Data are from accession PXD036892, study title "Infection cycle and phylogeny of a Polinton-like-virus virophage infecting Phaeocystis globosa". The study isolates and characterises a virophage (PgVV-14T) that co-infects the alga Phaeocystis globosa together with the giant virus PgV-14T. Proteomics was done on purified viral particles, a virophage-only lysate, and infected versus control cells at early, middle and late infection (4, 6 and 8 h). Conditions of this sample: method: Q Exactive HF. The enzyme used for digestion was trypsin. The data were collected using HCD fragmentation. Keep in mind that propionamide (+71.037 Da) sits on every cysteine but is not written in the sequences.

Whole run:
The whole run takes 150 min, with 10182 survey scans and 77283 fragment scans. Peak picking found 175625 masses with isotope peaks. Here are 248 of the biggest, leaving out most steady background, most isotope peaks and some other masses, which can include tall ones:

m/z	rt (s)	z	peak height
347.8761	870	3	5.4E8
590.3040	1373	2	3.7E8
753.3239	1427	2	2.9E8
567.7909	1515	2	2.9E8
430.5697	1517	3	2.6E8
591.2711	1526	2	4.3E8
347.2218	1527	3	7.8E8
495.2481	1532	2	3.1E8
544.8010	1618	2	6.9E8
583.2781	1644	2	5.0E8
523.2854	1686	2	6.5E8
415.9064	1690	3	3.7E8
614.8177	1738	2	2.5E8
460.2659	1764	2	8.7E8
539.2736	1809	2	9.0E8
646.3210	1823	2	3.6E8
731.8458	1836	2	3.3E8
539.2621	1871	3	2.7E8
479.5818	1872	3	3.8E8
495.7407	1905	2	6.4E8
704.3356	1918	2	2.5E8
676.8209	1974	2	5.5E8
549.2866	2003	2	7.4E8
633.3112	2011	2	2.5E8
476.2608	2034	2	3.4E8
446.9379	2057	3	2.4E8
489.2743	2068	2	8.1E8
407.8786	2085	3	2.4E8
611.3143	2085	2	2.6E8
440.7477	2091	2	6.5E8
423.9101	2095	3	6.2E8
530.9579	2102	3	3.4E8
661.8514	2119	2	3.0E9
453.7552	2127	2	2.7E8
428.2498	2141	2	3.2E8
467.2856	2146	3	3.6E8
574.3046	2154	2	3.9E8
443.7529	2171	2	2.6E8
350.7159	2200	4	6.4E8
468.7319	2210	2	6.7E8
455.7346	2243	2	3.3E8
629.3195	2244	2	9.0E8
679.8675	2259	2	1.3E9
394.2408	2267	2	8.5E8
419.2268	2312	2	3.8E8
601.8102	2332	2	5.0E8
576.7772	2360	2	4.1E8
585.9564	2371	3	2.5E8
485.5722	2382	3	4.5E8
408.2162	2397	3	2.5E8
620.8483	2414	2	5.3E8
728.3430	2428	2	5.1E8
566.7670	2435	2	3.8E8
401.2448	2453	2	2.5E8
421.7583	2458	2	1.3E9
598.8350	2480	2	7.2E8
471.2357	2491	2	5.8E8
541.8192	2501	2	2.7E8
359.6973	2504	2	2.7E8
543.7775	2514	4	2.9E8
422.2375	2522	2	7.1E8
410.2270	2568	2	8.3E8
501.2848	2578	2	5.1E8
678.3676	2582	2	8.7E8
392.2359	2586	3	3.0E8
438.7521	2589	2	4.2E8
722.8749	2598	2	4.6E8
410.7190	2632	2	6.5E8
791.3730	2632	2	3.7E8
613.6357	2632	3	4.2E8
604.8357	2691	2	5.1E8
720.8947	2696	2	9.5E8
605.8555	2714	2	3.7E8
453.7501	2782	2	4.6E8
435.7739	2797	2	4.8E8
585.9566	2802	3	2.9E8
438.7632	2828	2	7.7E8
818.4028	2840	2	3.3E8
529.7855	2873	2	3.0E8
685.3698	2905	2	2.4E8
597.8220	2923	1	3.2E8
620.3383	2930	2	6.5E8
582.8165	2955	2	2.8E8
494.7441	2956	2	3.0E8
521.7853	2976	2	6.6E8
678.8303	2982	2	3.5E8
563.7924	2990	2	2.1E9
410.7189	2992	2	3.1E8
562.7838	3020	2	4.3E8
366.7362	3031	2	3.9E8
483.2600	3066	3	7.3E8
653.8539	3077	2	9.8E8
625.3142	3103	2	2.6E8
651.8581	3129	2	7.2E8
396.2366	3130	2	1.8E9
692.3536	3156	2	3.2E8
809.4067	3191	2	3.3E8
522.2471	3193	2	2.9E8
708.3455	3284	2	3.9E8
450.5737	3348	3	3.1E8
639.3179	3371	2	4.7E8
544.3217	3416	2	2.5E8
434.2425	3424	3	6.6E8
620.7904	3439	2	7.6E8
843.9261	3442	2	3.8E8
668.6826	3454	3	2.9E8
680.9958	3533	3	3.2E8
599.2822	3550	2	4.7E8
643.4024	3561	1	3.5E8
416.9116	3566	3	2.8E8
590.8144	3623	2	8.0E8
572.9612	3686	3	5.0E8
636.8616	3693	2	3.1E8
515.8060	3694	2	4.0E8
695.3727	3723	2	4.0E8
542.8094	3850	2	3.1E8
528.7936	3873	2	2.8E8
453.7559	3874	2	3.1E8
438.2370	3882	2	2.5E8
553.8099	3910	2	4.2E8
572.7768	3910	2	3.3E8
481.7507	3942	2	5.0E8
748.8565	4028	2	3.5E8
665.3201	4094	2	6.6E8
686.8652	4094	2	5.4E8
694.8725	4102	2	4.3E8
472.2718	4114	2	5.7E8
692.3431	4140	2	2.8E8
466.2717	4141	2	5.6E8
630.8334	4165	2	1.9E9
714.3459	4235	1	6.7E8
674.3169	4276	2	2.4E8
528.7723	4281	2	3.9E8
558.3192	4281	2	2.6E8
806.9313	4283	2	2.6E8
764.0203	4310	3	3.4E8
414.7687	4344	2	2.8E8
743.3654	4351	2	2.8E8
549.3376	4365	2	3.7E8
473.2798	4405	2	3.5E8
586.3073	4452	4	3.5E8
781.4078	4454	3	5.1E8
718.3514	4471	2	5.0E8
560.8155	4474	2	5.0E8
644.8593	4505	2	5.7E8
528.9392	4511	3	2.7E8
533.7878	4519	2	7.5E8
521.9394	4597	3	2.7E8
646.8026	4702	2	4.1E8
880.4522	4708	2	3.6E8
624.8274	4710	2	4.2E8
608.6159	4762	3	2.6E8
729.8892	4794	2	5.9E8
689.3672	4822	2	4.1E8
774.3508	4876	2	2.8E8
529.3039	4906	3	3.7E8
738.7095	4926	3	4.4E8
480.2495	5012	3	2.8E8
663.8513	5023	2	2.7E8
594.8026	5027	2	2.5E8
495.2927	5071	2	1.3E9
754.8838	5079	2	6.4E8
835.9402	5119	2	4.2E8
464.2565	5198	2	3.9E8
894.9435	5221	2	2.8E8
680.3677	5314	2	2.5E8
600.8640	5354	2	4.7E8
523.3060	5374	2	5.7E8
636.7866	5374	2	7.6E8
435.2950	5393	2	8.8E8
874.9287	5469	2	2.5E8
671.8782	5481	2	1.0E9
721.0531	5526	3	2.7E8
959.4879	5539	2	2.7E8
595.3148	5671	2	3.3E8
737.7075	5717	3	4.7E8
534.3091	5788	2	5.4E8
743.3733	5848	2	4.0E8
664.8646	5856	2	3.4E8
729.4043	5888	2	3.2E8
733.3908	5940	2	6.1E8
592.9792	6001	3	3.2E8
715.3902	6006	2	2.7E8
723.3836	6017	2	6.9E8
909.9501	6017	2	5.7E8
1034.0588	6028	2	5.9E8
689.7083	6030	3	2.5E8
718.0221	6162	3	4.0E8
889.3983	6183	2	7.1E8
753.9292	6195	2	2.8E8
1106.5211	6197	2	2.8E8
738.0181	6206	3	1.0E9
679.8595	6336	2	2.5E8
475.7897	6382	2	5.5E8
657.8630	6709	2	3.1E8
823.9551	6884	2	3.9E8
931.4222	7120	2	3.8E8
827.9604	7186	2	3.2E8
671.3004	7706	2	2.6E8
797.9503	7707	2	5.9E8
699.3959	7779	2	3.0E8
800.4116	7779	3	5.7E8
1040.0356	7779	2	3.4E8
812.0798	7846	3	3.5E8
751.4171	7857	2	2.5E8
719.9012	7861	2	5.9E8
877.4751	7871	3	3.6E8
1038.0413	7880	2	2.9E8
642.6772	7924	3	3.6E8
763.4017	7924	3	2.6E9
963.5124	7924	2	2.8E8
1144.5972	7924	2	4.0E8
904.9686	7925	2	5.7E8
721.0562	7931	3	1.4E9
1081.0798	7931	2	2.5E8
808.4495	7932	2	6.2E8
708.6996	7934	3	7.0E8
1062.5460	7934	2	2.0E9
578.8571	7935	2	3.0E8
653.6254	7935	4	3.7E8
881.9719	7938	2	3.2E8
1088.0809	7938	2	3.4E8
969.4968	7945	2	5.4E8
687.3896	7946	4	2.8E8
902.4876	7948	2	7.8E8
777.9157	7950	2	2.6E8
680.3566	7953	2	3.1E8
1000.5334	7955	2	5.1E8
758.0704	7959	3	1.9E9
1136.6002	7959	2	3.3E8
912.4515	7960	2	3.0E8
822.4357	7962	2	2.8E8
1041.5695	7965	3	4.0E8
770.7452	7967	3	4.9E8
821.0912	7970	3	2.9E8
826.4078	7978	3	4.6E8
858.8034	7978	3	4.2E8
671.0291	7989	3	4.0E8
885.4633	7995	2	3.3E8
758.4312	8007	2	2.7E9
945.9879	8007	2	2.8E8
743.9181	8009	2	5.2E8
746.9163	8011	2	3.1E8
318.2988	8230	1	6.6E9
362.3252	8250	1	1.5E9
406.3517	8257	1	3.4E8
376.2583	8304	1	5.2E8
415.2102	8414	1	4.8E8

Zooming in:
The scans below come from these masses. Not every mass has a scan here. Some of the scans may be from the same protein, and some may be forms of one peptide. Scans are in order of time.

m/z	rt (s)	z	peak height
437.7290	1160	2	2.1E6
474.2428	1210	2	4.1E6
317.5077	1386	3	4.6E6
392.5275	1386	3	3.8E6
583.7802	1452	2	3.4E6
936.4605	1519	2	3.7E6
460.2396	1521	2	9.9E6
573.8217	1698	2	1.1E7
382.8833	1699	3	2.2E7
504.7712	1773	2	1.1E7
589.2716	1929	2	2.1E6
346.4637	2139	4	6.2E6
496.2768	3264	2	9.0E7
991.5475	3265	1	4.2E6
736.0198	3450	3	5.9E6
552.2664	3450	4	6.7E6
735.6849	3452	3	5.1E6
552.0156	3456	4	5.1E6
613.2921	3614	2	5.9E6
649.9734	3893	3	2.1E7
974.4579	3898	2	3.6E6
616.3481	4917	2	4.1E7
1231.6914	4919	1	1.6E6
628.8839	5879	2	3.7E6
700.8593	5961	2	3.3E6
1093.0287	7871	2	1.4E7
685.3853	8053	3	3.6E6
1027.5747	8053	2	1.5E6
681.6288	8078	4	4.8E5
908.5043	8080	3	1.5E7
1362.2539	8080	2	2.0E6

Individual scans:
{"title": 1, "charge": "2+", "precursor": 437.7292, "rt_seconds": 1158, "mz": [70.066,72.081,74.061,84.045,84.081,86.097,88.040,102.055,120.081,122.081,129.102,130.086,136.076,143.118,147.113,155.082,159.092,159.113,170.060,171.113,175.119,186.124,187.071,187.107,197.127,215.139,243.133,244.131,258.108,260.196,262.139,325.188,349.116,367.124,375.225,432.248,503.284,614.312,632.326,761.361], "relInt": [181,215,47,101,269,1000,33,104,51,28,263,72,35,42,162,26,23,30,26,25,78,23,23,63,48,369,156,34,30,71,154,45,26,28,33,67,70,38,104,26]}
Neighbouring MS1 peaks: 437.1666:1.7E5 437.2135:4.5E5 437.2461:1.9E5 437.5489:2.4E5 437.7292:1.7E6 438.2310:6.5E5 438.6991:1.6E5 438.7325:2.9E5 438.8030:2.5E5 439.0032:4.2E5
Call: LEEQIN[Deamidated]K, 99%
Identified fragments:
m/z 84.045: imm(E-18)
m/z 84.081: imm(K-17)
m/z 86.097: imm(L/I)
m/z 102.055: imm(E)
m/z 129.102: y(1)-18
m/z 130.086: y(1)-17
m/z 147.113: y(1)
m/z 215.139: a(2)
m/z 243.133: b(2)
m/z 244.131: y(2)-18
m/z 258.108: int. EQ
m/z 262.139: y(2)
m/z 375.225: y(3)
m/z 503.284: y(4)
m/z 614.312: y(5)-18
m/z 632.326: y(5)
m/z 761.361: y(6)

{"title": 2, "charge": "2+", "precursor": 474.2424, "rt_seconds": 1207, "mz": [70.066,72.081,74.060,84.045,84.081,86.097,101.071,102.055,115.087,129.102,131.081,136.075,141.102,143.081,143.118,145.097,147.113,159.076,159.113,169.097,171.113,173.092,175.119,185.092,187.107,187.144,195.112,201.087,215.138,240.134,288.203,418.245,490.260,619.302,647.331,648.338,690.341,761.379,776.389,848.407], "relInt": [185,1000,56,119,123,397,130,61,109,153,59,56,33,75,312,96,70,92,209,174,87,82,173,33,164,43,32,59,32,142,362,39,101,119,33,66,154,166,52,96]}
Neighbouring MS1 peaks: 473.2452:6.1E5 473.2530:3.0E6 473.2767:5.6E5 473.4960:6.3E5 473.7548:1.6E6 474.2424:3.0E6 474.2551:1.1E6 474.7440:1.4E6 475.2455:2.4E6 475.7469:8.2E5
Call: VSAAESDLR, 99%
Identified fragments:
m/z 72.081: imm(V)
m/z 84.045: imm(E-18)
m/z 86.097: imm(L/I)
m/z 102.055: imm(E)
m/z 115.087: int. AA-28
m/z 131.081: int. SA-28
m/z 143.081: int. AA
m/z 159.076: int. SA
m/z 159.113: a(2)
m/z 169.097: b(2)-18
m/z 173.092: int. AE-28
m/z 175.119: y(1)
m/z 187.107: b(2)
m/z 201.087: int. AE
m/z 240.134: b(3)-18
m/z 288.203: y(2)
m/z 490.260: y(4)
m/z 619.302: y(5)
m/z 690.341: y(6)
m/z 761.379: y(7)
m/z 848.407: y(8)

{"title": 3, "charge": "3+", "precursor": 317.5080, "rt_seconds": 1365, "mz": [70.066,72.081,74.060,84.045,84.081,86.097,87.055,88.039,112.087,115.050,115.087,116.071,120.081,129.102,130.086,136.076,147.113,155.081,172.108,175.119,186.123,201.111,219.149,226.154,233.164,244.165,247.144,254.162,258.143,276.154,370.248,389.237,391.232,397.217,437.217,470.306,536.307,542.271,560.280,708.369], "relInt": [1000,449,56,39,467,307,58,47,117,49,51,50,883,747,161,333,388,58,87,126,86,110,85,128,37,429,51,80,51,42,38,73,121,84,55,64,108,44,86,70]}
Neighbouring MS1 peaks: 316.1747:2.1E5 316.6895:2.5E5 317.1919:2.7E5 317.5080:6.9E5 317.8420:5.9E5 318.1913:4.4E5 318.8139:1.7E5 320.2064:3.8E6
Call: unknown

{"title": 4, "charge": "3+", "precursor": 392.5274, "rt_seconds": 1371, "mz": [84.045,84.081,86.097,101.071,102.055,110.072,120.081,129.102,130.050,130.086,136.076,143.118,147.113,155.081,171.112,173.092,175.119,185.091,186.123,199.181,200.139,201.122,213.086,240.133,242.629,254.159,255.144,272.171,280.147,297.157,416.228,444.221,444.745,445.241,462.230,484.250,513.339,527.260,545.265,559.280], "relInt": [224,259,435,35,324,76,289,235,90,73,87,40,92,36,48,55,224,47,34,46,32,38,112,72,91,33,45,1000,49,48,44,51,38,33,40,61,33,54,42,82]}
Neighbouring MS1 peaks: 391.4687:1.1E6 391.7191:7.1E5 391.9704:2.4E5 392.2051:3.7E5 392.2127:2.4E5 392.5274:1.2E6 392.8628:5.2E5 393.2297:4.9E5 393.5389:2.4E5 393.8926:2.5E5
Call: EKGFTEPDPR, 90%
Identified fragments:
m/z 84.045: imm(E-18)
m/z 84.081: imm(K-17)
m/z 102.055: a(1)
m/z 120.081: imm(F)
m/z 175.119: y(1)
m/z 185.091: int. PD-28
m/z 186.123: int. KG
m/z 213.086: int. PD
m/z 240.133: b(2)-18
m/z 242.629: y(4)(2+)
m/z 254.159: y(2)-18
m/z 255.144: y(2)-17
m/z 272.171: y(2)
m/z 297.157: b(3)-18
m/z 444.221: b(4)-18
m/z 462.230: b(4)
m/z 484.250: y(4)
m/z 545.265: b(5)-18

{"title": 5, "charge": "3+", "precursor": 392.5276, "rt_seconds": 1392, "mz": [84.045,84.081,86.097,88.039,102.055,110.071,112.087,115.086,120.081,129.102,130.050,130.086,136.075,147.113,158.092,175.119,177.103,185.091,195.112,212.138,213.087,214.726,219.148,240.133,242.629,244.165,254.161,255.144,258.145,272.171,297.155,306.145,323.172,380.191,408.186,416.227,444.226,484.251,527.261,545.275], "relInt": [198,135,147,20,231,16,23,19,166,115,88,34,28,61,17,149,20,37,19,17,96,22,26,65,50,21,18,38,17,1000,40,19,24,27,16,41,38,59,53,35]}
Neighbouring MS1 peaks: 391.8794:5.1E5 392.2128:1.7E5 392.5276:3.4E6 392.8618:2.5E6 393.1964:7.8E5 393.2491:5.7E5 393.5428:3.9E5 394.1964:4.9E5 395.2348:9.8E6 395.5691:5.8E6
Same precursor as scan 4 and at about the same time. Shared peaks include that scan's y(1), y(2), y(4) and y(4)(2+).
Call: EKGFTEPDPR, 90%
Identified fragments:
m/z 84.045: imm(E-18)
m/z 84.081: imm(K-17)
m/z 88.039: imm(D)
m/z 102.055: a(1)
m/z 112.087: imm(R-17)
m/z 120.081: imm(F)
m/z 158.092: y(1)-17
m/z 175.119: y(1)
m/z 185.091: int. PD-28
m/z 213.087: int. PD
m/z 240.133: b(2)-18
m/z 242.629: y(4)(2+)
m/z 254.161: y(2)-18
m/z 255.144: y(2)-17
m/z 258.145: b(2)
m/z 272.171: y(2)
m/z 297.155: b(3)-18
m/z 306.145: int. GFT
m/z 444.226: b(4)-18
m/z 484.251: y(4)
m/z 545.275: b(5)-18

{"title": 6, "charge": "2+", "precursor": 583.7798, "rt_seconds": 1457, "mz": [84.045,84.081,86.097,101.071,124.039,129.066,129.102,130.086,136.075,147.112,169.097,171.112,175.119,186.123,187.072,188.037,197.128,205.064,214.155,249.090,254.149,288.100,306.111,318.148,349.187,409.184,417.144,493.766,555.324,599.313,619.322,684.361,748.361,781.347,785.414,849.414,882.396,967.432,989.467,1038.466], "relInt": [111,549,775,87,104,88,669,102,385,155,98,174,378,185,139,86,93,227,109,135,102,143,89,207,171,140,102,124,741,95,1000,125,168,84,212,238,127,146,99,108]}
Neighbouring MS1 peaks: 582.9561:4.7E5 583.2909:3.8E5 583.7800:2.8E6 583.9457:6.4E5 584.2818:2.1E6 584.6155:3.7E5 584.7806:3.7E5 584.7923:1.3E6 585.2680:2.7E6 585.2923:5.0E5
Call: LGM[Oxidation]TEPISM[Oxidation]R, 99%
Identified fragments:
m/z 84.045: imm(E-18)
m/z 86.097: imm(L/I)
m/z 171.112: b(2)
m/z 175.119: y(1)
m/z 254.149: b(3)-64
m/z 288.100: int. GM[Oxidation]T-18
m/z 306.111: int. GM[Oxidation]T
m/z 318.148: b(3)
m/z 409.184: y(3)
m/z 555.324: y(5)-64
m/z 619.322: y(5)
m/z 684.361: y(6)-64
m/z 748.361: y(6)
m/z 785.414: y(7)-64
m/z 849.414: y(7)
m/z 989.467: y(9)-64

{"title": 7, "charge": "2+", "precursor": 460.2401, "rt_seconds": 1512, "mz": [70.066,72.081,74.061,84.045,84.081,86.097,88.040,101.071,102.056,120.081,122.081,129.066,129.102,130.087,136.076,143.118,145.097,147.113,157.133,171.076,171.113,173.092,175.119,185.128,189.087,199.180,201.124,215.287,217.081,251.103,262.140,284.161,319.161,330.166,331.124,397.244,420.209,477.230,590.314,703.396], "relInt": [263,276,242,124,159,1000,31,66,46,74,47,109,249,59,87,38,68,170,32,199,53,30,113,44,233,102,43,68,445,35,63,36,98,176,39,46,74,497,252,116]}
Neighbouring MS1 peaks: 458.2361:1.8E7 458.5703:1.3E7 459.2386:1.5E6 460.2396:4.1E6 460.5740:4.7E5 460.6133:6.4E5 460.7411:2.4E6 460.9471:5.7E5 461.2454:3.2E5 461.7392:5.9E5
Call: TDLIGTGDK, 99%
Identified fragments:
m/z 74.061: a(1)
m/z 84.081: imm(K-17)
m/z 86.097: imm(L/I)
m/z 88.040: imm(D)
m/z 129.102: y(1)-18
m/z 130.087: y(1)-17
m/z 143.118: int. IG-28
m/z 147.113: y(1)
m/z 171.113: int. IG
m/z 189.087: a(2)
m/z 217.081: b(2)
m/z 262.140: y(2)
m/z 319.161: y(3)
m/z 330.166: b(3)
m/z 331.124: int. GTGD
m/z 420.209: y(4)
m/z 477.230: y(5)
m/z 590.314: y(6)
m/z 703.396: y(7)

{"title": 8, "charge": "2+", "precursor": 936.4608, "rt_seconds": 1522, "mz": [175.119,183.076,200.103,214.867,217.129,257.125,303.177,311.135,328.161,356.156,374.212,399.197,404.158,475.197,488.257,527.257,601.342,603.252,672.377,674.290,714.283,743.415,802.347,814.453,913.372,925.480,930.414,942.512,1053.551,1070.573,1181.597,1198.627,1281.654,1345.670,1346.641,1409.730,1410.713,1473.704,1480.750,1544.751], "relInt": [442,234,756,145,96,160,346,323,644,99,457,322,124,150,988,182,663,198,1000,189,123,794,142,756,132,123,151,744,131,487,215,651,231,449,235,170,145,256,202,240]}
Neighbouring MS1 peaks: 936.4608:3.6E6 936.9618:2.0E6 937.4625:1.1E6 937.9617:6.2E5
Call: not identified

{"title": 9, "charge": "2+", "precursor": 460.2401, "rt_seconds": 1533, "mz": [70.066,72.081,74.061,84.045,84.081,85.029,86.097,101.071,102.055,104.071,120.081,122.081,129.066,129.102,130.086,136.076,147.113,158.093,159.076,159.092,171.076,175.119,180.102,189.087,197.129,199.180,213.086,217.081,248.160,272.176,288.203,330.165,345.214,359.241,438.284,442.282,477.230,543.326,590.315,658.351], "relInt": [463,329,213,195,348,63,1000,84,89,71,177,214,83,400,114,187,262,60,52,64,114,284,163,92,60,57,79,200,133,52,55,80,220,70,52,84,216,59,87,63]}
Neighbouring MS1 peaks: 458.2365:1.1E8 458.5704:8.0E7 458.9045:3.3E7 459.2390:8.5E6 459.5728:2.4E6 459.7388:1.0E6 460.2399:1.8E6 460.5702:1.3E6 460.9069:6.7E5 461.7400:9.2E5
Same precursor as scan 7 and at about the same time. The peaks in common include that scan's b(2), b(3), y(1), y(5) and y(6).
Call: TDLIGTGDK, 99%
Identified fragments:
m/z 74.061: a(1)
m/z 84.081: imm(K-17)
m/z 86.097: imm(L/I)
m/z 129.102: y(1)-18
m/z 130.086: y(1)-17
m/z 147.113: y(1)
m/z 189.087: a(2)
m/z 217.081: b(2)
m/z 330.165: b(3)
m/z 477.230: y(5)
m/z 590.315: y(6)

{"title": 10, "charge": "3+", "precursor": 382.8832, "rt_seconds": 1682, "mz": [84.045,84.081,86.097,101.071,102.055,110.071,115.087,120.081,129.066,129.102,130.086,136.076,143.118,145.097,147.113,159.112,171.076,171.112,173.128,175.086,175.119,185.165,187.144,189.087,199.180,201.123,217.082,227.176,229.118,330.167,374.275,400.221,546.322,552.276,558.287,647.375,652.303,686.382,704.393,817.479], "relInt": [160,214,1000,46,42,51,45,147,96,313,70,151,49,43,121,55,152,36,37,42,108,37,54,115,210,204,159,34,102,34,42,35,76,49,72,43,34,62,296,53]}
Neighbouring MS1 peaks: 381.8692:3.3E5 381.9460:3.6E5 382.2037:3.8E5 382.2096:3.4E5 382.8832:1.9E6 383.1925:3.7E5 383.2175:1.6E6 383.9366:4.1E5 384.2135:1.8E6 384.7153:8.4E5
Relative to scan 7, the neutral mass is about 227.16 Da heavier. Shared peaks include that scan's b(2), b(3) and y(1). Moved by the same mass: scan 7's y(3) to 546.322 (y(5) here), y(4) to 647.375 (y(6) here), y(5) to 704.393 (y(7) here), y(6) to 817.479 (y(8) here).
Call: TDLIGTGDKVK, 99%
Identified fragments:
m/z 84.081: imm(K-17)
m/z 86.097: imm(L/I)
m/z 129.102: y(1)-18
m/z 130.086: y(1)-17
m/z 143.118: int. IG-28
m/z 147.113: y(1)
m/z 171.112: int. IG
m/z 189.087: a(2)
m/z 199.180: int. LI-28
m/z 201.123: int. DL-28
m/z 217.082: b(2)
m/z 227.176: int. LI
m/z 229.118: int. DL
m/z 330.167: b(3)
m/z 374.275: y(3)
m/z 400.221: int. GDKV
m/z 546.322: y(5)
m/z 647.375: y(6)
m/z 686.382: y(7)-18
m/z 704.393: y(7)
m/z 817.479: y(8)

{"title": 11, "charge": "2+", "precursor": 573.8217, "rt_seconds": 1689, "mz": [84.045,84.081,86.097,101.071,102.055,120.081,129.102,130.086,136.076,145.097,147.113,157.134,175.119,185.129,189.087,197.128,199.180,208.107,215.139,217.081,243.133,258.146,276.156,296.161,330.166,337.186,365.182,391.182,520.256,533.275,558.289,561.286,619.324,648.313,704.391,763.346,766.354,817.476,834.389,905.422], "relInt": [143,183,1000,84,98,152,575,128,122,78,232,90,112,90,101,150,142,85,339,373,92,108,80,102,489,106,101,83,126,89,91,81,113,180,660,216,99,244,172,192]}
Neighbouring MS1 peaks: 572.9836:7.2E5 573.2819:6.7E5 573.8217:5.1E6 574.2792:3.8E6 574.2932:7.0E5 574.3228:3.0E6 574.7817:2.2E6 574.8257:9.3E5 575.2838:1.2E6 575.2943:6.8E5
Same neutral mass as scan 10, in a different charge state and at about the same time. The peaks in common include scan 10's b(2), b(3), y(1), y(7) and y(8).
Call: TDLIGTGDKVK, 90%
Identified fragments:
m/z 84.081: imm(K-17)
m/z 86.097: imm(L/I)
m/z 129.102: y(1)-18
m/z 130.086: y(1)-17
m/z 147.113: y(1)
m/z 189.087: a(2)
m/z 217.081: b(2)
m/z 330.166: b(3)
m/z 704.391: y(7)
m/z 817.476: y(8)

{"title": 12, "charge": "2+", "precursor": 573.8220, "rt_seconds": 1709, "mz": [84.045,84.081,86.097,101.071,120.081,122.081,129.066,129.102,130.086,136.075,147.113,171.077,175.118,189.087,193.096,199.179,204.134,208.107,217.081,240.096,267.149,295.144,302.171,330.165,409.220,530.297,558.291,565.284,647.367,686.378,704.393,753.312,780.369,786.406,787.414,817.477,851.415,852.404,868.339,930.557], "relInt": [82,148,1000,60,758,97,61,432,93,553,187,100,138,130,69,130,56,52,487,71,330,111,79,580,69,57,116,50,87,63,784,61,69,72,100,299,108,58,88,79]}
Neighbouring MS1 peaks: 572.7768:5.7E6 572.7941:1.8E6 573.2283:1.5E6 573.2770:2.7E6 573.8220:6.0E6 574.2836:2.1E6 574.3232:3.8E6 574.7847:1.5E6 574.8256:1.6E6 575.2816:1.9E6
The same precursor as scan 11 and at about the same time. Recurring here: that scan's b(2), b(3), y(1), y(7) and y(8).
Call: TDLIGTGDKVK, 99%
Identified fragments:
m/z 84.081: imm(K-17)
m/z 86.097: imm(L/I)
m/z 129.102: y(1)-18
m/z 130.086: y(1)-17
m/z 147.113: y(1)
m/z 189.087: a(2)
m/z 217.081: b(2)
m/z 302.171: a(3)
m/z 330.165: b(3)
m/z 647.367: y(6)
m/z 686.378: y(7)-18
m/z 704.393: y(7)
m/z 817.477: y(8)
m/z 930.557: y(9)

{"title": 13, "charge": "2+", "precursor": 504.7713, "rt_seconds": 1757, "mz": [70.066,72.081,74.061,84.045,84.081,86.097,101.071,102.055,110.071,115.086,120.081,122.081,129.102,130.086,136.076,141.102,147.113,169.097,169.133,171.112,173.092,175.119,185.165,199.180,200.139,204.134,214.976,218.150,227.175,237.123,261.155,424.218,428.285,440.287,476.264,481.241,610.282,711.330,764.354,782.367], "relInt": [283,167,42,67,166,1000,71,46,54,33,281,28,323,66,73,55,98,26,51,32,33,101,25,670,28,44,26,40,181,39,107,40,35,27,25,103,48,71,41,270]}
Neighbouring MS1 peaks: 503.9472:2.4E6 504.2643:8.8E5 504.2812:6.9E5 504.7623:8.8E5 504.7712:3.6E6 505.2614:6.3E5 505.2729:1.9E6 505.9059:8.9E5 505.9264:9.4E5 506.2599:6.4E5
Call: LIATEGYGGK, 99%
Identified fragments:
m/z 74.061: imm(T)
m/z 84.045: imm(E-18)
m/z 84.081: imm(K-17)
m/z 86.097: imm(L/I)
m/z 102.055: imm(E)
m/z 129.102: y(1)-18
m/z 130.086: y(1)-17
m/z 136.076: imm(Y)
m/z 147.113: y(1)
m/z 173.092: int. AT
m/z 199.180: a(2)
m/z 204.134: y(2)
m/z 227.175: b(2)
m/z 261.155: y(3)
m/z 424.218: y(4)
m/z 481.241: y(5)
m/z 610.282: y(6)
m/z 711.330: y(7)
m/z 764.354: y(8)-18
m/z 782.367: y(8)

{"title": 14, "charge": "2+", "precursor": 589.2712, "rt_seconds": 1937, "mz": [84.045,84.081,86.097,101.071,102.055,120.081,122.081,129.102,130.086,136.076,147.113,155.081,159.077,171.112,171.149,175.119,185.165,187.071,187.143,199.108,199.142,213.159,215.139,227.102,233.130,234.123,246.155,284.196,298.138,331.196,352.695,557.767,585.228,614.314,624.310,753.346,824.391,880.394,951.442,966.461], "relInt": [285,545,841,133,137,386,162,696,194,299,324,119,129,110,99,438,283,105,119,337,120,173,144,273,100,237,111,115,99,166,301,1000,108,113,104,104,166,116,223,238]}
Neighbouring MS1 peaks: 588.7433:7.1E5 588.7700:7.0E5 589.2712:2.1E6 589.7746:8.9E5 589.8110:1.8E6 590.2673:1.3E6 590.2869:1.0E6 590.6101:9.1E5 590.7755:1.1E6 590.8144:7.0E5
Call: PEAGEEGDFVK, 60% / other, 40%
Identified fragments:
m/z 84.045: imm(E-18)
m/z 84.081: imm(K-17)
m/z 102.055: imm(E)
m/z 120.081: imm(F)
m/z 129.102: y(1)-18
m/z 130.086: y(1)-17
m/z 147.113: y(1)
m/z 199.108: a(2)
m/z 227.102: b(2)
m/z 298.138: b(3)
m/z 880.394: y(8)
m/z 951.442: y(9)

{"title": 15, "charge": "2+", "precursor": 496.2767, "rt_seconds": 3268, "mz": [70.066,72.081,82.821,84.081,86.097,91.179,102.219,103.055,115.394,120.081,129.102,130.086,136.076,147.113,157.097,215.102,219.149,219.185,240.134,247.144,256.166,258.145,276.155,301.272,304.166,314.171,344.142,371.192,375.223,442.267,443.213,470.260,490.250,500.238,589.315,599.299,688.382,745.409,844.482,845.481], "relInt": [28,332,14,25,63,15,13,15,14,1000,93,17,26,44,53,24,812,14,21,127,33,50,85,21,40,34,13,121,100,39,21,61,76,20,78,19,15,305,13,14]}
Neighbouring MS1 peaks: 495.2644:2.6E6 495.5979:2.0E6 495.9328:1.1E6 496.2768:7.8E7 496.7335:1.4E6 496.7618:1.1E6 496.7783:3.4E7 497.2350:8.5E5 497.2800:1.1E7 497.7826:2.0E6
Call: FVGVVDVEK, 99%
Identified fragments:
m/z 72.081: imm(V)
m/z 84.081: imm(K-17)
m/z 120.081: imm(F)
m/z 129.102: y(1)-18
m/z 130.086: y(1)-17
m/z 147.113: y(1)
m/z 157.097: int. VG
m/z 215.102: int. VD
m/z 219.149: a(2)
m/z 247.144: b(2)
m/z 256.166: int. VGV
m/z 258.145: y(2)-18
m/z 276.155: y(2)
m/z 304.166: b(3)
m/z 314.171: int. VVD
m/z 344.142: int. DVE
m/z 371.192: int. GVVD
m/z 375.223: y(3)
m/z 443.213: int. VDVE
m/z 490.250: y(4)
m/z 589.315: y(5)
m/z 688.382: y(6)
m/z 745.409: y(7)
m/z 844.482: y(8)
m/z 845.481: y(8) 13C

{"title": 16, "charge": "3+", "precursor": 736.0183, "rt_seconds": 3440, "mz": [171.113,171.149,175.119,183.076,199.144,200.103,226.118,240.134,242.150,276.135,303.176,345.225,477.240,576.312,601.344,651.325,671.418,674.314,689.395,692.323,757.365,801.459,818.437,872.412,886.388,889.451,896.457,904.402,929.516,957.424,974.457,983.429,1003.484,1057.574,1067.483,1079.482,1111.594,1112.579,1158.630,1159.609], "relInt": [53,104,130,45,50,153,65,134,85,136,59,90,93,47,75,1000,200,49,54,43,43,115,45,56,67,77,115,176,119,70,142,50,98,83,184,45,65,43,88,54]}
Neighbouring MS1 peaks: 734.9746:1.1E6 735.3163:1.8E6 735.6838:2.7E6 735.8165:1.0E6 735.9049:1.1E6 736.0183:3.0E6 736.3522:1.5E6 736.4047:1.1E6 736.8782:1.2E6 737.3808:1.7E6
Call: EKGFTEPDPRDDLSGTDVAR with an M+1 precursor, 90%
Identified fragments:
m/z 171.113: int. VA
m/z 175.119: y(1)
m/z 240.134: b(2)-18
m/z 345.225: y(3)
m/z 651.325: y(12)(2+)
m/z 674.314: b(6)-18
m/z 692.323: b(6)
m/z 757.365: y(14)(2+)
m/z 818.437: y(8)
m/z 872.412: y(16)(2+)
m/z 886.388: b(8)-18
m/z 904.402: b(8)
m/z 974.457: y(18)(2+)

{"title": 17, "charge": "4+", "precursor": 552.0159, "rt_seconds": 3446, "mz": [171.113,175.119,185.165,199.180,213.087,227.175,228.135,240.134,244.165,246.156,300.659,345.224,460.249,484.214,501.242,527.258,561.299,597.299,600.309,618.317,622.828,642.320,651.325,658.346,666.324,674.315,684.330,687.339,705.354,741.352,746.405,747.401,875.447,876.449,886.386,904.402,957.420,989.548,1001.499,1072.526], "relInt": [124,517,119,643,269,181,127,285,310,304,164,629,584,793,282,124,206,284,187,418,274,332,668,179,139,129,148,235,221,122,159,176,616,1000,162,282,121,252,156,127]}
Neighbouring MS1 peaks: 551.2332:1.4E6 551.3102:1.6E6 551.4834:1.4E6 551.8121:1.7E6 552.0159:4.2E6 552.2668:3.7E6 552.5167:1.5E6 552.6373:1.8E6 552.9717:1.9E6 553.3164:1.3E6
Call: EKGFTEPDPRDDLSGTDVAR, 90%
Identified fragments:
m/z 171.113: int. VA
m/z 175.119: y(1)
m/z 213.087: int. PD
m/z 240.134: b(2)-18
m/z 246.156: y(2)
m/z 300.659: y(6)-18(2+)
m/z 345.224: y(3)
m/z 460.249: y(4)
m/z 484.214: int. DPRD
m/z 561.299: y(5)
m/z 597.299: int. PRDDL
m/z 600.309: y(6)-18
m/z 618.317: y(6)
m/z 642.320: y(12)-18(2+)
m/z 651.325: y(12)(2+)
m/z 674.315: b(6)-18
m/z 684.330: int. PRDDLS
m/z 687.339: y(7)-18
m/z 705.354: y(7)
m/z 886.386: b(8)-18
m/z 904.402: b(8)

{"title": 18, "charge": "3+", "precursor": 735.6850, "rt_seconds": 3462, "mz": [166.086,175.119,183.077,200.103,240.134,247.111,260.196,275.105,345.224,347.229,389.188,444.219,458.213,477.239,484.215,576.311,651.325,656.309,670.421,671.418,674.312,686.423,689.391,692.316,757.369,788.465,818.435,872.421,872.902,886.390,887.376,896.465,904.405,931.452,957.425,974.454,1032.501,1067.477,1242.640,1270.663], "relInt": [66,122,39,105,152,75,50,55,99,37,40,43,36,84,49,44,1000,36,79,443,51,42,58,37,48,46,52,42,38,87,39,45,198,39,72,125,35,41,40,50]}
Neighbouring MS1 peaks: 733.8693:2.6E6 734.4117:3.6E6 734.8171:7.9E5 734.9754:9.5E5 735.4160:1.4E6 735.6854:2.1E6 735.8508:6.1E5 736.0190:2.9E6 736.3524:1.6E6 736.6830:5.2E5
The same neutral mass as scan 17, at another charge and at about the same time. Recurring here: scan 17's b(8), y(1), y(3) and y(12)(2+).
Call: EKGFTEPDPRDDLSGTDVAR, 90%
Identified fragments:
m/z 175.119: y(1)
m/z 240.134: b(2)-18
m/z 345.224: y(3)
m/z 444.219: b(4)-18
m/z 484.215: int. DPRD
m/z 651.325: y(12)(2+)
m/z 674.312: b(6)-18
m/z 757.369: y(14)(2+)
m/z 818.435: y(8)
m/z 886.390: b(8)-18
m/z 887.376: b(8)-17
m/z 904.405: b(8)
m/z 974.454: y(18)(2+)

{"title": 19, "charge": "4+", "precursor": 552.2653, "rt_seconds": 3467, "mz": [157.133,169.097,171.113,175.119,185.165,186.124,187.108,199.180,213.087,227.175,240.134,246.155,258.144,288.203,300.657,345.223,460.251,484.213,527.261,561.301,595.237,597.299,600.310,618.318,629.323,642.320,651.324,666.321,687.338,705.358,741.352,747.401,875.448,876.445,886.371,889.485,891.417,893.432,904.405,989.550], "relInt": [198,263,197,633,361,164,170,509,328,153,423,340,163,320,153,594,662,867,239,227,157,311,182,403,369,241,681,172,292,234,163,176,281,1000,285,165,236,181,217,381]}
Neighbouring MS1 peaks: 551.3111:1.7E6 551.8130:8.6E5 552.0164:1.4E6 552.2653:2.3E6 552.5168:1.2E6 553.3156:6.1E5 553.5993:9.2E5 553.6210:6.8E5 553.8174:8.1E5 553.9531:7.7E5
Call: EKGFTEPDPRDDLSGTDVAR with an M+1 precursor, 90%
Identified fragments:
m/z 171.113: int. VA
m/z 175.119: y(1)
m/z 186.124: int. KG
m/z 213.087: int. PD
m/z 240.134: b(2)-18
m/z 246.155: y(2)
m/z 258.144: b(2)
m/z 300.657: y(6)-18(2+)
m/z 345.223: y(3)
m/z 460.251: y(4)
m/z 484.213: int. DPRD
m/z 561.301: y(5)
m/z 597.299: int. PRDDL
m/z 600.310: y(6)-18
m/z 618.318: y(6)
m/z 642.320: y(12)-18(2+)
m/z 651.324: y(12)(2+)
m/z 687.338: y(7)-18
m/z 705.358: y(7)
m/z 904.405: b(8)

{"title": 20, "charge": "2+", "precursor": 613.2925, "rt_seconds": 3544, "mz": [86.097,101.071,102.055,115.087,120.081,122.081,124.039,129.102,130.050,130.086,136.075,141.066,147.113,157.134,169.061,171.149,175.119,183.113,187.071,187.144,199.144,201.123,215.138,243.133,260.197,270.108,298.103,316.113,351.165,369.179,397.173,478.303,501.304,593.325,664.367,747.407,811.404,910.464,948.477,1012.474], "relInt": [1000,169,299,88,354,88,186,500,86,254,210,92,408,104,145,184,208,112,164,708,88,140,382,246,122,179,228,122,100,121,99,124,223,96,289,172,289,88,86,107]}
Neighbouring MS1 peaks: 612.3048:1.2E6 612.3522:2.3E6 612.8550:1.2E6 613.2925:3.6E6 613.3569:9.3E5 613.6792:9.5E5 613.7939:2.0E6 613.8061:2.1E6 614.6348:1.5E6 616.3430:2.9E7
Call: EGEVM[Oxidation]ADAFIK, 99%
Identified fragments:
m/z 86.097: imm(L/I)
m/z 102.055: a(1)
m/z 120.081: imm(F)
m/z 129.102: y(1)-18
m/z 130.086: y(1)-17
m/z 147.113: y(1)
m/z 169.061: b(2)-18
m/z 187.071: b(2)
m/z 260.197: y(2)
m/z 298.103: b(3)-18
m/z 316.113: b(3)
m/z 397.173: b(4)-18
m/z 478.303: y(4)
m/z 593.325: y(5)
m/z 664.367: y(6)
m/z 747.407: y(7)-64
m/z 811.404: y(7)
m/z 910.464: y(8)

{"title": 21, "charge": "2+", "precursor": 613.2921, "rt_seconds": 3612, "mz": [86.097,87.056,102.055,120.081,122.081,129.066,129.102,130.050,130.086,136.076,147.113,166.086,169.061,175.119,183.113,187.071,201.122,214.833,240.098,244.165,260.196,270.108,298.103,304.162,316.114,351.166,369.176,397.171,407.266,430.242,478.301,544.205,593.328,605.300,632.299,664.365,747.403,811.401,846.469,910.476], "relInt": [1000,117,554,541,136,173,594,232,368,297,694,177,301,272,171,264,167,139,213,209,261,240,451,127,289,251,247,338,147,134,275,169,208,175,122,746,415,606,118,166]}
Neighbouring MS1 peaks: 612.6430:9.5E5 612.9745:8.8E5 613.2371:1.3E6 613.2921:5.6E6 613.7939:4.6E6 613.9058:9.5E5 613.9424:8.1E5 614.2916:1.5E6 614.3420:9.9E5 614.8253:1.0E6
Same precursor as scan 20. Recurring here: that scan's b(3), y(1), y(2), y(4), y(5), y(6), y(7) and y(8).
Call: EGEVM[Oxidation]ADAFIK, 99%
Identified fragments:
m/z 86.097: imm(L/I)
m/z 102.055: a(1)
m/z 120.081: imm(F)
m/z 129.102: y(1)-18
m/z 130.086: y(1)-17
m/z 147.113: y(1)
m/z 169.061: b(2)-18
m/z 187.071: b(2)
m/z 260.196: y(2)
m/z 298.103: b(3)-18
m/z 316.114: b(3)
m/z 397.171: b(4)-18
m/z 407.266: y(3)
m/z 478.301: y(4)
m/z 544.205: b(5)-18
m/z 593.328: y(5)
m/z 664.365: y(6)
m/z 747.403: y(7)-64
m/z 811.401: y(7)
m/z 846.469: y(8)-64
m/z 910.476: y(8)

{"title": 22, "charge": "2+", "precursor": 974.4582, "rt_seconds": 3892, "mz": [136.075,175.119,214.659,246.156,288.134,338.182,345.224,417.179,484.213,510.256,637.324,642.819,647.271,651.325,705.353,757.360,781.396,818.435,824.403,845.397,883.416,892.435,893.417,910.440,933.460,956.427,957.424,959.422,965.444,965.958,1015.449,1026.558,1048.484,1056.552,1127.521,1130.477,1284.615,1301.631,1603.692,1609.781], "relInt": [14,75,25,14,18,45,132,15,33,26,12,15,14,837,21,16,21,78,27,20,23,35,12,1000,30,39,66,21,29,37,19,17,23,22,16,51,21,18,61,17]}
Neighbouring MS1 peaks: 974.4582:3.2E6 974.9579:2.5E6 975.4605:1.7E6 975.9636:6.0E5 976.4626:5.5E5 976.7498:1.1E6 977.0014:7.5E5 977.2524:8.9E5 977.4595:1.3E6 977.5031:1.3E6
Relative to scan 18, this peptide measures about 257.13 Da lighter. Shared peaks include that scan's y(1), y(3), y(8), y(12)(2+) and y(14)(2+). Shifted by that mass: that scan's b(8) to 647.271 (b(6) here).
Call: GFTEPDPRDDLSGTDVAR, 99%
Identified fragments:
m/z 175.119: y(1)
m/z 246.156: y(2)
m/z 288.134: b(3)-18
m/z 345.224: y(3)
m/z 417.179: b(4)-18
m/z 484.213: int. DPRD
m/z 642.819: y(12)-17(2+)
m/z 647.271: b(6)
m/z 651.325: y(12)(2+)
m/z 705.353: y(7)
m/z 757.360: y(14)(2+)
m/z 818.435: y(8)
m/z 933.460: y(9)
m/z 965.444: prec-18(2+)
m/z 1015.449: b(9)
m/z 1048.484: y(10)
m/z 1130.477: b(10)
m/z 1284.615: y(12)-17
m/z 1301.631: y(12)
m/z 1603.692: b(15)

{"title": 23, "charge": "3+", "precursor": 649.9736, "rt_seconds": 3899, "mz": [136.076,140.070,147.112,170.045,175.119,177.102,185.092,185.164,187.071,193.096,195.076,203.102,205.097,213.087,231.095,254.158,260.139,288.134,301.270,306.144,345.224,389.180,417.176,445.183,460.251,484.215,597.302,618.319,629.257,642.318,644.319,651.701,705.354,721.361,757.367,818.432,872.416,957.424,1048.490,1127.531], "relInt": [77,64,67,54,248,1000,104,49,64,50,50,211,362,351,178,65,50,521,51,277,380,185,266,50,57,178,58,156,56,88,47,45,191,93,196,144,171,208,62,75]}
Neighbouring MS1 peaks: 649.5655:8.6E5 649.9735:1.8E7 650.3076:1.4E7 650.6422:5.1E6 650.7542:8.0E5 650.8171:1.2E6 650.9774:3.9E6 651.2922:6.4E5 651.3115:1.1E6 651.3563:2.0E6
Same neutral mass as scan 22, at another charge and at about the same time. The peaks in common include that scan's y(1), y(3), y(7), y(8), y(10) and y(14)(2+).
Call: GFTEPDPRDDLSGTDVAR, 99%
Identified fragments:
m/z 175.119: y(1)
m/z 177.102: a(2)
m/z 185.092: int. PD-28
m/z 203.102: int. TE-28
m/z 205.097: b(2)
m/z 213.087: int. PD
m/z 231.095: int. TE
m/z 288.134: b(3)-18
m/z 306.144: b(3)
m/z 345.224: y(3)
m/z 417.176: b(4)-18
m/z 460.251: y(4)
m/z 484.215: int. DPRD
m/z 597.302: int. PRDDL
m/z 618.319: y(6)
m/z 629.257: b(6)-18
m/z 642.318: y(12)-18(2+)
m/z 705.354: y(7)
m/z 757.367: y(14)(2+)
m/z 818.432: y(8)
m/z 872.416: y(16)(2+)
m/z 1048.490: y(10)

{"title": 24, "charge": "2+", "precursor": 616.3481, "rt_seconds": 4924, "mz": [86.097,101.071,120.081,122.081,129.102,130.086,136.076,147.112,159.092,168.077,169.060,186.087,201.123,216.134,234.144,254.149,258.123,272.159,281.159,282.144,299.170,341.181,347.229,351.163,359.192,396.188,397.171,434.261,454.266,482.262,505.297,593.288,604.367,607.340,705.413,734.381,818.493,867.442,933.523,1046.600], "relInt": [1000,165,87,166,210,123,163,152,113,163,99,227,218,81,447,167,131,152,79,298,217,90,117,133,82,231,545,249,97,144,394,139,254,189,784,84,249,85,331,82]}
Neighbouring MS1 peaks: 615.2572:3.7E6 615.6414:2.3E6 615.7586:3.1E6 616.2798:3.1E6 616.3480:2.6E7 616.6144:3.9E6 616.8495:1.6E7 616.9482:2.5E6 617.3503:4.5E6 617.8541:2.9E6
Call: QGLDITVASISK, 99%
Identified fragments:
m/z 86.097: imm(L/I)
m/z 101.071: a(1)
m/z 129.102: y(1)-18
m/z 130.086: y(1)-17
m/z 147.112: y(1)
m/z 168.077: b(2)-18
m/z 169.060: b(2)-17
m/z 186.087: b(2)
m/z 201.123: int. TV
m/z 216.134: y(2)-18
m/z 234.144: y(2)
m/z 254.149: int. TVA-18
m/z 272.159: int. TVA
m/z 281.159: b(3)-18
m/z 282.144: b(3)-17
m/z 299.170: b(3)
m/z 347.229: y(3)
m/z 359.192: int. TVAS
m/z 396.188: b(4)-18
m/z 397.171: b(4)-17
m/z 434.261: y(4)
m/z 505.297: y(5)
m/z 604.367: y(6)
m/z 607.340: prec-18(2+)
m/z 705.413: y(7)
m/z 818.493: y(8)
m/z 933.523: y(9)
m/z 1046.600: y(10)

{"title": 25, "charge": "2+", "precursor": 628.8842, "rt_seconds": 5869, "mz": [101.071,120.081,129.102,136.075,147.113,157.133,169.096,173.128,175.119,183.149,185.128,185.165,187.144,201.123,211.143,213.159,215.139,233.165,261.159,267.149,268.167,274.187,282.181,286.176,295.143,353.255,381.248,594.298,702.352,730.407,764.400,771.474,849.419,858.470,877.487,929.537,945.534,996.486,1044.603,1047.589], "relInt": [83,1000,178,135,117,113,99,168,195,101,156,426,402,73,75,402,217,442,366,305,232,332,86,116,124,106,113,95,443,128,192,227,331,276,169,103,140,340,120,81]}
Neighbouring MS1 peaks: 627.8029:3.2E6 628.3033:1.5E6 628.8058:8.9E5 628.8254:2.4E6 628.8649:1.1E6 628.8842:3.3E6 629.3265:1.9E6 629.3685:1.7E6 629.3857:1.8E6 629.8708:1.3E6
Call: VLVSSPPLVAFK, 80% / other, 20%
Identified fragments:
m/z 120.081: imm(F)
m/z 129.102: y(1)-18
m/z 147.113: y(1)
m/z 185.165: a(2)
m/z 213.159: b(2)
m/z 381.248: b(4)-18
m/z 771.474: y(7)
m/z 945.534: y(9)
m/z 1044.603: y(10)

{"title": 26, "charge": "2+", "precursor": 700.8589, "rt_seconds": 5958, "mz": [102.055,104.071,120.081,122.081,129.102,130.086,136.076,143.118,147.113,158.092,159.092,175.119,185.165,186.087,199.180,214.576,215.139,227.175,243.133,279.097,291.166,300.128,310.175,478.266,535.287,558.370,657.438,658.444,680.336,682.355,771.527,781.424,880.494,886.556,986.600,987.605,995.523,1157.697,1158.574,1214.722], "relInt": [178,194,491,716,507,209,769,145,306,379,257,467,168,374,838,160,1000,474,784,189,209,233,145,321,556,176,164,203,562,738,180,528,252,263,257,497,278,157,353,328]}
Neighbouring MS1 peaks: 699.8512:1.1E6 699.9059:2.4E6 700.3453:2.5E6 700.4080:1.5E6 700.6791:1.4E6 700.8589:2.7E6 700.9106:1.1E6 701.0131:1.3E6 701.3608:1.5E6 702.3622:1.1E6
Call: LEYDVVFGPAYK, 99%
Identified fragments:
m/z 102.055: imm(E)
m/z 120.081: imm(F)
m/z 129.102: y(1)-18
m/z 130.086: y(1)-17
m/z 136.076: imm(Y)
m/z 147.113: y(1)
m/z 215.139: a(2)
m/z 243.133: b(2)
m/z 279.097: int. YD
m/z 310.175: y(2)
m/z 478.266: y(4)
m/z 535.287: y(5)
m/z 682.355: y(6)
m/z 781.424: y(7)
m/z 880.494: y(8)
m/z 995.523: y(9)
m/z 1158.574: y(10)

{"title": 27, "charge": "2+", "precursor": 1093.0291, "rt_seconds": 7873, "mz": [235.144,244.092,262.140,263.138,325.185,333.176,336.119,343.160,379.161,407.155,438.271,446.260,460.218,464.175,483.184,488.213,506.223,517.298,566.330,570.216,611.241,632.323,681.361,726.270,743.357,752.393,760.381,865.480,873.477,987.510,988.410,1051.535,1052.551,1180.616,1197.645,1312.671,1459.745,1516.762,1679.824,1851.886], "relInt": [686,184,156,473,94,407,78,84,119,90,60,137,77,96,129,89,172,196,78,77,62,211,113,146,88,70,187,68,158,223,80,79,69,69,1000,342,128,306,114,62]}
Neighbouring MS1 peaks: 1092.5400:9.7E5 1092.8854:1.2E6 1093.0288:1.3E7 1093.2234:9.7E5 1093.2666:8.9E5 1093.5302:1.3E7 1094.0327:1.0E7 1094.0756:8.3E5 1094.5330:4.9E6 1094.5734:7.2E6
Call: no peptide assigned

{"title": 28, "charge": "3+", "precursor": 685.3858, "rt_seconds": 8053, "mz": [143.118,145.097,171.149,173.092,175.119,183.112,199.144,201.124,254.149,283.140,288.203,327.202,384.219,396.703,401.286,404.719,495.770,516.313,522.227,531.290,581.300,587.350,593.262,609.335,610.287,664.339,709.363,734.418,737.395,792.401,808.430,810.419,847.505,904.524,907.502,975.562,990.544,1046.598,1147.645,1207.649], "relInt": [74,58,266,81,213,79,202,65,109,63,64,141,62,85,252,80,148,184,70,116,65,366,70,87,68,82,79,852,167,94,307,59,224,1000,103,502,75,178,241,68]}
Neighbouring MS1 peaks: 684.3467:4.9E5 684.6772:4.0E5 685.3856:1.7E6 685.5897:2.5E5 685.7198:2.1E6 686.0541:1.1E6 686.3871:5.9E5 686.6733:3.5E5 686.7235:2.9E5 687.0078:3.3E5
Call: VVQGPGAGAAVTAAGIFADLIR, 99%
Identified fragments:
m/z 145.097: int. TA-28
m/z 171.149: a(2)
m/z 173.092: int. TA
m/z 175.119: y(1)
m/z 183.112: int. VT-18
m/z 199.144: b(2)
m/z 201.124: int. VT
m/z 283.140: int. QGP
m/z 288.203: y(2)
m/z 327.202: b(3)
m/z 384.219: b(4)
m/z 401.286: y(3)
m/z 516.313: y(4)
m/z 587.350: y(5)
m/z 609.335: b(7)
m/z 734.418: y(6)
m/z 737.395: b(9)
m/z 808.430: b(10)
m/z 847.505: y(7)
m/z 904.524: y(8)
m/z 907.502: b(11)
m/z 975.562: y(9)
m/z 990.544: b(12)-18
m/z 1046.598: y(10)
m/z 1147.645: y(11)
m/z 1207.649: b(15)

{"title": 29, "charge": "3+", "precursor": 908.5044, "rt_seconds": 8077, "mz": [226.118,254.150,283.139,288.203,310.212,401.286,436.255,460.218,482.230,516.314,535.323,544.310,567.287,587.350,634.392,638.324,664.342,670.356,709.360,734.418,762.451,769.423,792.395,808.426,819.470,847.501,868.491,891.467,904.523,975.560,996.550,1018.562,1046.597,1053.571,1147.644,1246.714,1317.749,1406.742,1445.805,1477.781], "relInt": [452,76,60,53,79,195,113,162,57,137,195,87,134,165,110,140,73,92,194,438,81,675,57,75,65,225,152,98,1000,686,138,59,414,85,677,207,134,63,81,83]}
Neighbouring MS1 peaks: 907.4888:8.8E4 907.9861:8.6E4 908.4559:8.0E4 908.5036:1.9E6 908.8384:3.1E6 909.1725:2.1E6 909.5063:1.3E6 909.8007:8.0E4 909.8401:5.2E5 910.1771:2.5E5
Against scan 28, the neutral mass is about 669.36 Da heavier. The peaks in common include scan 28's y(4), y(5), y(6), y(7), y(8), y(9), y(10) and y(11). Moved by the same mass: scan 28's b(2) to 868.491 (b(8) here), b(3) to 996.550 (b(9) here), b(4) to 1053.571 (b(10) here), b(9) to 1406.742 (b(15) here), b(10) to 1477.781 (b(16) here).
Call: YAPQPLVVQGPGAGAAVTAAGIFADLIR, 99%
Identified fragments:
m/z 226.118: int. PQ
m/z 283.139: int. QGP
m/z 288.203: y(2)
m/z 310.212: int. PLV
m/z 401.286: y(3)
m/z 436.255: int. PQPL
m/z 460.218: b(4)
m/z 516.314: y(4)
m/z 535.323: int. PQPLV
m/z 587.350: y(5)
m/z 634.392: int. PQPLVV
m/z 670.356: b(6)
m/z 734.418: y(6)
m/z 769.423: b(7)
m/z 847.501: y(7)
m/z 868.491: b(8)
m/z 904.523: y(8)
m/z 975.560: y(9)
m/z 996.550: b(9)
m/z 1018.562: y(22)-18(2+)
m/z 1046.597: y(10)
m/z 1053.571: b(10)
m/z 1147.644: y(11)
m/z 1246.714: y(12)
m/z 1317.749: y(13)
m/z 1406.742: b(15)
m/z 1445.805: y(15)
m/z 1477.781: b(16)

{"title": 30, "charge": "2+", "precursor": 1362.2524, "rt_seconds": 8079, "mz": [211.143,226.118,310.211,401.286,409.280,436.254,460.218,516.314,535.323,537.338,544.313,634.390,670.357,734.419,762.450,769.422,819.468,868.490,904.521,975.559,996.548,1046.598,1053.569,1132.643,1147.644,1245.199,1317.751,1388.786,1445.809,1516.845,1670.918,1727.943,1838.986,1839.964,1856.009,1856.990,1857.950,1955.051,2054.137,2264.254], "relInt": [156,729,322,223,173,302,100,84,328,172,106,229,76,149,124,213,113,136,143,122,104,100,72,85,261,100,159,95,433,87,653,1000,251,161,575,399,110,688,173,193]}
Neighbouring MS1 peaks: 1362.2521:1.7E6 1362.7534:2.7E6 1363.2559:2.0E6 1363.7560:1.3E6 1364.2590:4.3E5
Same neutral mass as scan 29, at another charge and at about the same time. Shared peaks include scan 29's y(4), y(6), y(8), y(9), y(10), y(11), y(13) and y(15).
Call: YAPQPLVVQGPGAGAAVTAAGIFADLIR, 99%
Identified fragments:
m/z 211.143: int. PL
m/z 226.118: int. PQ
m/z 310.211: int. PLV
m/z 401.286: y(3)
m/z 409.280: int. PLVV
m/z 436.254: int. PQPL
m/z 460.218: b(4)
m/z 516.314: y(4)
m/z 535.323: int. PQPLV
m/z 537.338: int. PLVVQ
m/z 634.390: int. PQPLVV
m/z 670.357: b(6)
m/z 734.419: y(6)
m/z 769.422: b(7)
m/z 868.490: b(8)
m/z 904.521: y(8)
m/z 975.559: y(9)
m/z 996.548: b(9)
m/z 1046.598: y(10)
m/z 1053.569: b(10)
m/z 1132.643: y(24)(2+)
m/z 1147.644: y(11)
m/z 1245.199: y(26)(2+)
m/z 1317.751: y(13)
m/z 1388.786: y(14)
m/z 1445.809: y(15)
m/z 1516.845: y(16)
m/z 1670.918: y(18)
m/z 1727.943: y(19)
m/z 1838.986: y(20)-17
m/z 1856.009: y(20)
m/z 1955.051: y(21)
m/z 2054.137: y(22)
m/z 2264.254: y(24)

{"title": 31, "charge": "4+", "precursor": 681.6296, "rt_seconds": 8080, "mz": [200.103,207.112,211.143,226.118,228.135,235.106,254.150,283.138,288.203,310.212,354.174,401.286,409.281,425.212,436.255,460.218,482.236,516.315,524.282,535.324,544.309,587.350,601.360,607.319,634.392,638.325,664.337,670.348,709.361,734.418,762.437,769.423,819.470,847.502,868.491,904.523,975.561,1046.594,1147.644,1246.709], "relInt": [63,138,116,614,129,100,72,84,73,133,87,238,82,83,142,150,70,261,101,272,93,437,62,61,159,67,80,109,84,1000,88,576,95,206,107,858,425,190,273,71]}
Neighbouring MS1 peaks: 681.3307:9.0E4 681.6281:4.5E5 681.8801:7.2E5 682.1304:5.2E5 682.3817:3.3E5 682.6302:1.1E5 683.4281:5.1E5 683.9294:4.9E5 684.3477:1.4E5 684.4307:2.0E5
The same neutral mass as scan 30, at another charge and at about the same time. Shared peaks include that scan's b(8), y(3), y(4), y(6), y(8), y(9), y(10) and y(11).
Call: YAPQPLVVQGPGAGAAVTAAGIFADLIR, 99%
Identified fragments:
m/z 200.103: int. AGA
m/z 207.112: a(2)
m/z 211.143: int. PL
m/z 226.118: int. PQ
m/z 228.135: int. VQ
m/z 235.106: b(2)
m/z 283.138: int. QGP
m/z 288.203: y(2)
m/z 310.212: int. PLV
m/z 354.174: int. PGAGA
m/z 401.286: y(3)
m/z 409.281: int. PLVV
m/z 425.212: int. PGAGAA
m/z 436.255: int. PQPL
m/z 460.218: b(4)
m/z 516.315: y(4)
m/z 535.324: int. PQPLV
m/z 587.350: y(5)
m/z 634.392: int. PQPLVV
m/z 670.348: b(6)
m/z 734.418: y(6)
m/z 769.423: b(7)
m/z 847.502: y(7)
m/z 868.491: b(8)
m/z 904.523: y(8)
m/z 975.561: y(9)
m/z 1046.594: y(10)
m/z 1147.644: y(11)
m/z 1246.709: y(12)

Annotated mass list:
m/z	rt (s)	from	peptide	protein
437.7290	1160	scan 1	LEEQIN[Deamidated]K	Uncharacterized protein (A0A7S0EJC9)
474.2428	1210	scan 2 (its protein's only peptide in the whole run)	VSAAESDLR	Uncharacterized protein (A0A7S0F2T6) (rests on one peptide)
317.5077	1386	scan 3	unknown	-
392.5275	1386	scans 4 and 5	EKGFTEPDPR	Homoserine dehydrogenase (A0A7S0HGW6)
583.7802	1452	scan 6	LGM[Oxidation]TEPISM[Oxidation]R	Uncharacterized protein (A0A7S0E3T2)
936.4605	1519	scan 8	unknown	-
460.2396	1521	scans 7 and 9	TDLIGTGDK	Homoserine dehydrogenase (A0A7S0HGW6)
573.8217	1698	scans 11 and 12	TDLIGTGDKVK	Homoserine dehydrogenase (A0A7S0HGW6)
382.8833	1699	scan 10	TDLIGTGDKVK	Homoserine dehydrogenase (A0A7S0HGW6)
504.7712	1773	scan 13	LIATEGYGGK	Uncharacterized protein (A0A7S0E3T2)
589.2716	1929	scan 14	PEAGEEGDFVK (uncertain)	Homoserine dehydrogenase (A0A7S0HGW6), if the peptide is right
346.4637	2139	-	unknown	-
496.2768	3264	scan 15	FVGVVDVEK	Homoserine dehydrogenase (A0A7S0HGW6)
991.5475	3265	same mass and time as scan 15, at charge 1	FVGVVDVEK	Homoserine dehydrogenase (A0A7S0HGW6)
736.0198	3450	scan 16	EKGFTEPDPRDDLSGTDVAR with an M+1 precursor	Homoserine dehydrogenase (A0A7S0HGW6)
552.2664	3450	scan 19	EKGFTEPDPRDDLSGTDVAR with an M+1 precursor	Homoserine dehydrogenase (A0A7S0HGW6)
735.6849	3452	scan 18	EKGFTEPDPRDDLSGTDVAR	Homoserine dehydrogenase (A0A7S0HGW6)
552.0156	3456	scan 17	EKGFTEPDPRDDLSGTDVAR	Homoserine dehydrogenase (A0A7S0HGW6)
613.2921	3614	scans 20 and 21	EGEVM[Oxidation]ADAFIK	Homoserine dehydrogenase (A0A7S0HGW6)
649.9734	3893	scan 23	GFTEPDPRDDLSGTDVAR	Homoserine dehydrogenase (A0A7S0HGW6)
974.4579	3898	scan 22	GFTEPDPRDDLSGTDVAR	Homoserine dehydrogenase (A0A7S0HGW6)
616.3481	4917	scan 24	QGLDITVASISK	Homoserine dehydrogenase (A0A7S0HGW6)
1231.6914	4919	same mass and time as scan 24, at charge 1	QGLDITVASISK	Homoserine dehydrogenase (A0A7S0HGW6)
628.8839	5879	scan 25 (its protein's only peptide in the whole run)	VLVSSPPLVAFK (uncertain)	Coproporphyrinogen oxidase (A0A7S0EWR2), if the peptide is right (rests on one peptide)
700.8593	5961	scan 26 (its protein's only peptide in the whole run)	LEYDVVFGPAYK	orotate phosphoribosyltransferase (A0A7S0E4P8) (rests on one peptide)
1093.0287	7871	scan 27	unknown	-
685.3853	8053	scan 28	VVQGPGAGAAVTAAGIFADLIR	Homoserine dehydrogenase (A0A7S0HGW6)
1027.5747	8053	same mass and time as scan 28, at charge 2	VVQGPGAGAAVTAAGIFADLIR	Homoserine dehydrogenase (A0A7S0HGW6)
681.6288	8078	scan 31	YAPQPLVVQGPGAGAAVTAAGIFADLIR	Homoserine dehydrogenase (A0A7S0HGW6)
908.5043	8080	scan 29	YAPQPLVVQGPGAGAAVTAAGIFADLIR	Homoserine dehydrogenase (A0A7S0HGW6)
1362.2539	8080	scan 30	YAPQPLVVQGPGAGAAVTAAGIFADLIR	Homoserine dehydrogenase (A0A7S0HGW6)

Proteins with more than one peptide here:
- Scans 4, 5, 7, 9, 10, 11, 12, 15, 16, 17, 18, 19, 20, 21, 22, 23, 24, 28, 29, 30 and 31: 10 peptides of Homoserine dehydrogenase (PANT1444_LOCUS6602, A0A7S0HGW6, Phaeocystis antarctica). These scans cover residues 83-94, 221-231, 263-282, 317-327, 352-360 and 393-420 of its 425 residues. Scan 14 may belong here too.
- Scans 6 and 13: 2 peptides of Uncharacterized protein (PANT1444_LOCUS3472, A0A7S0E3T2, Phaeocystis antarctica). These scans cover residues 176-185 and 220-229 of its 331 residues.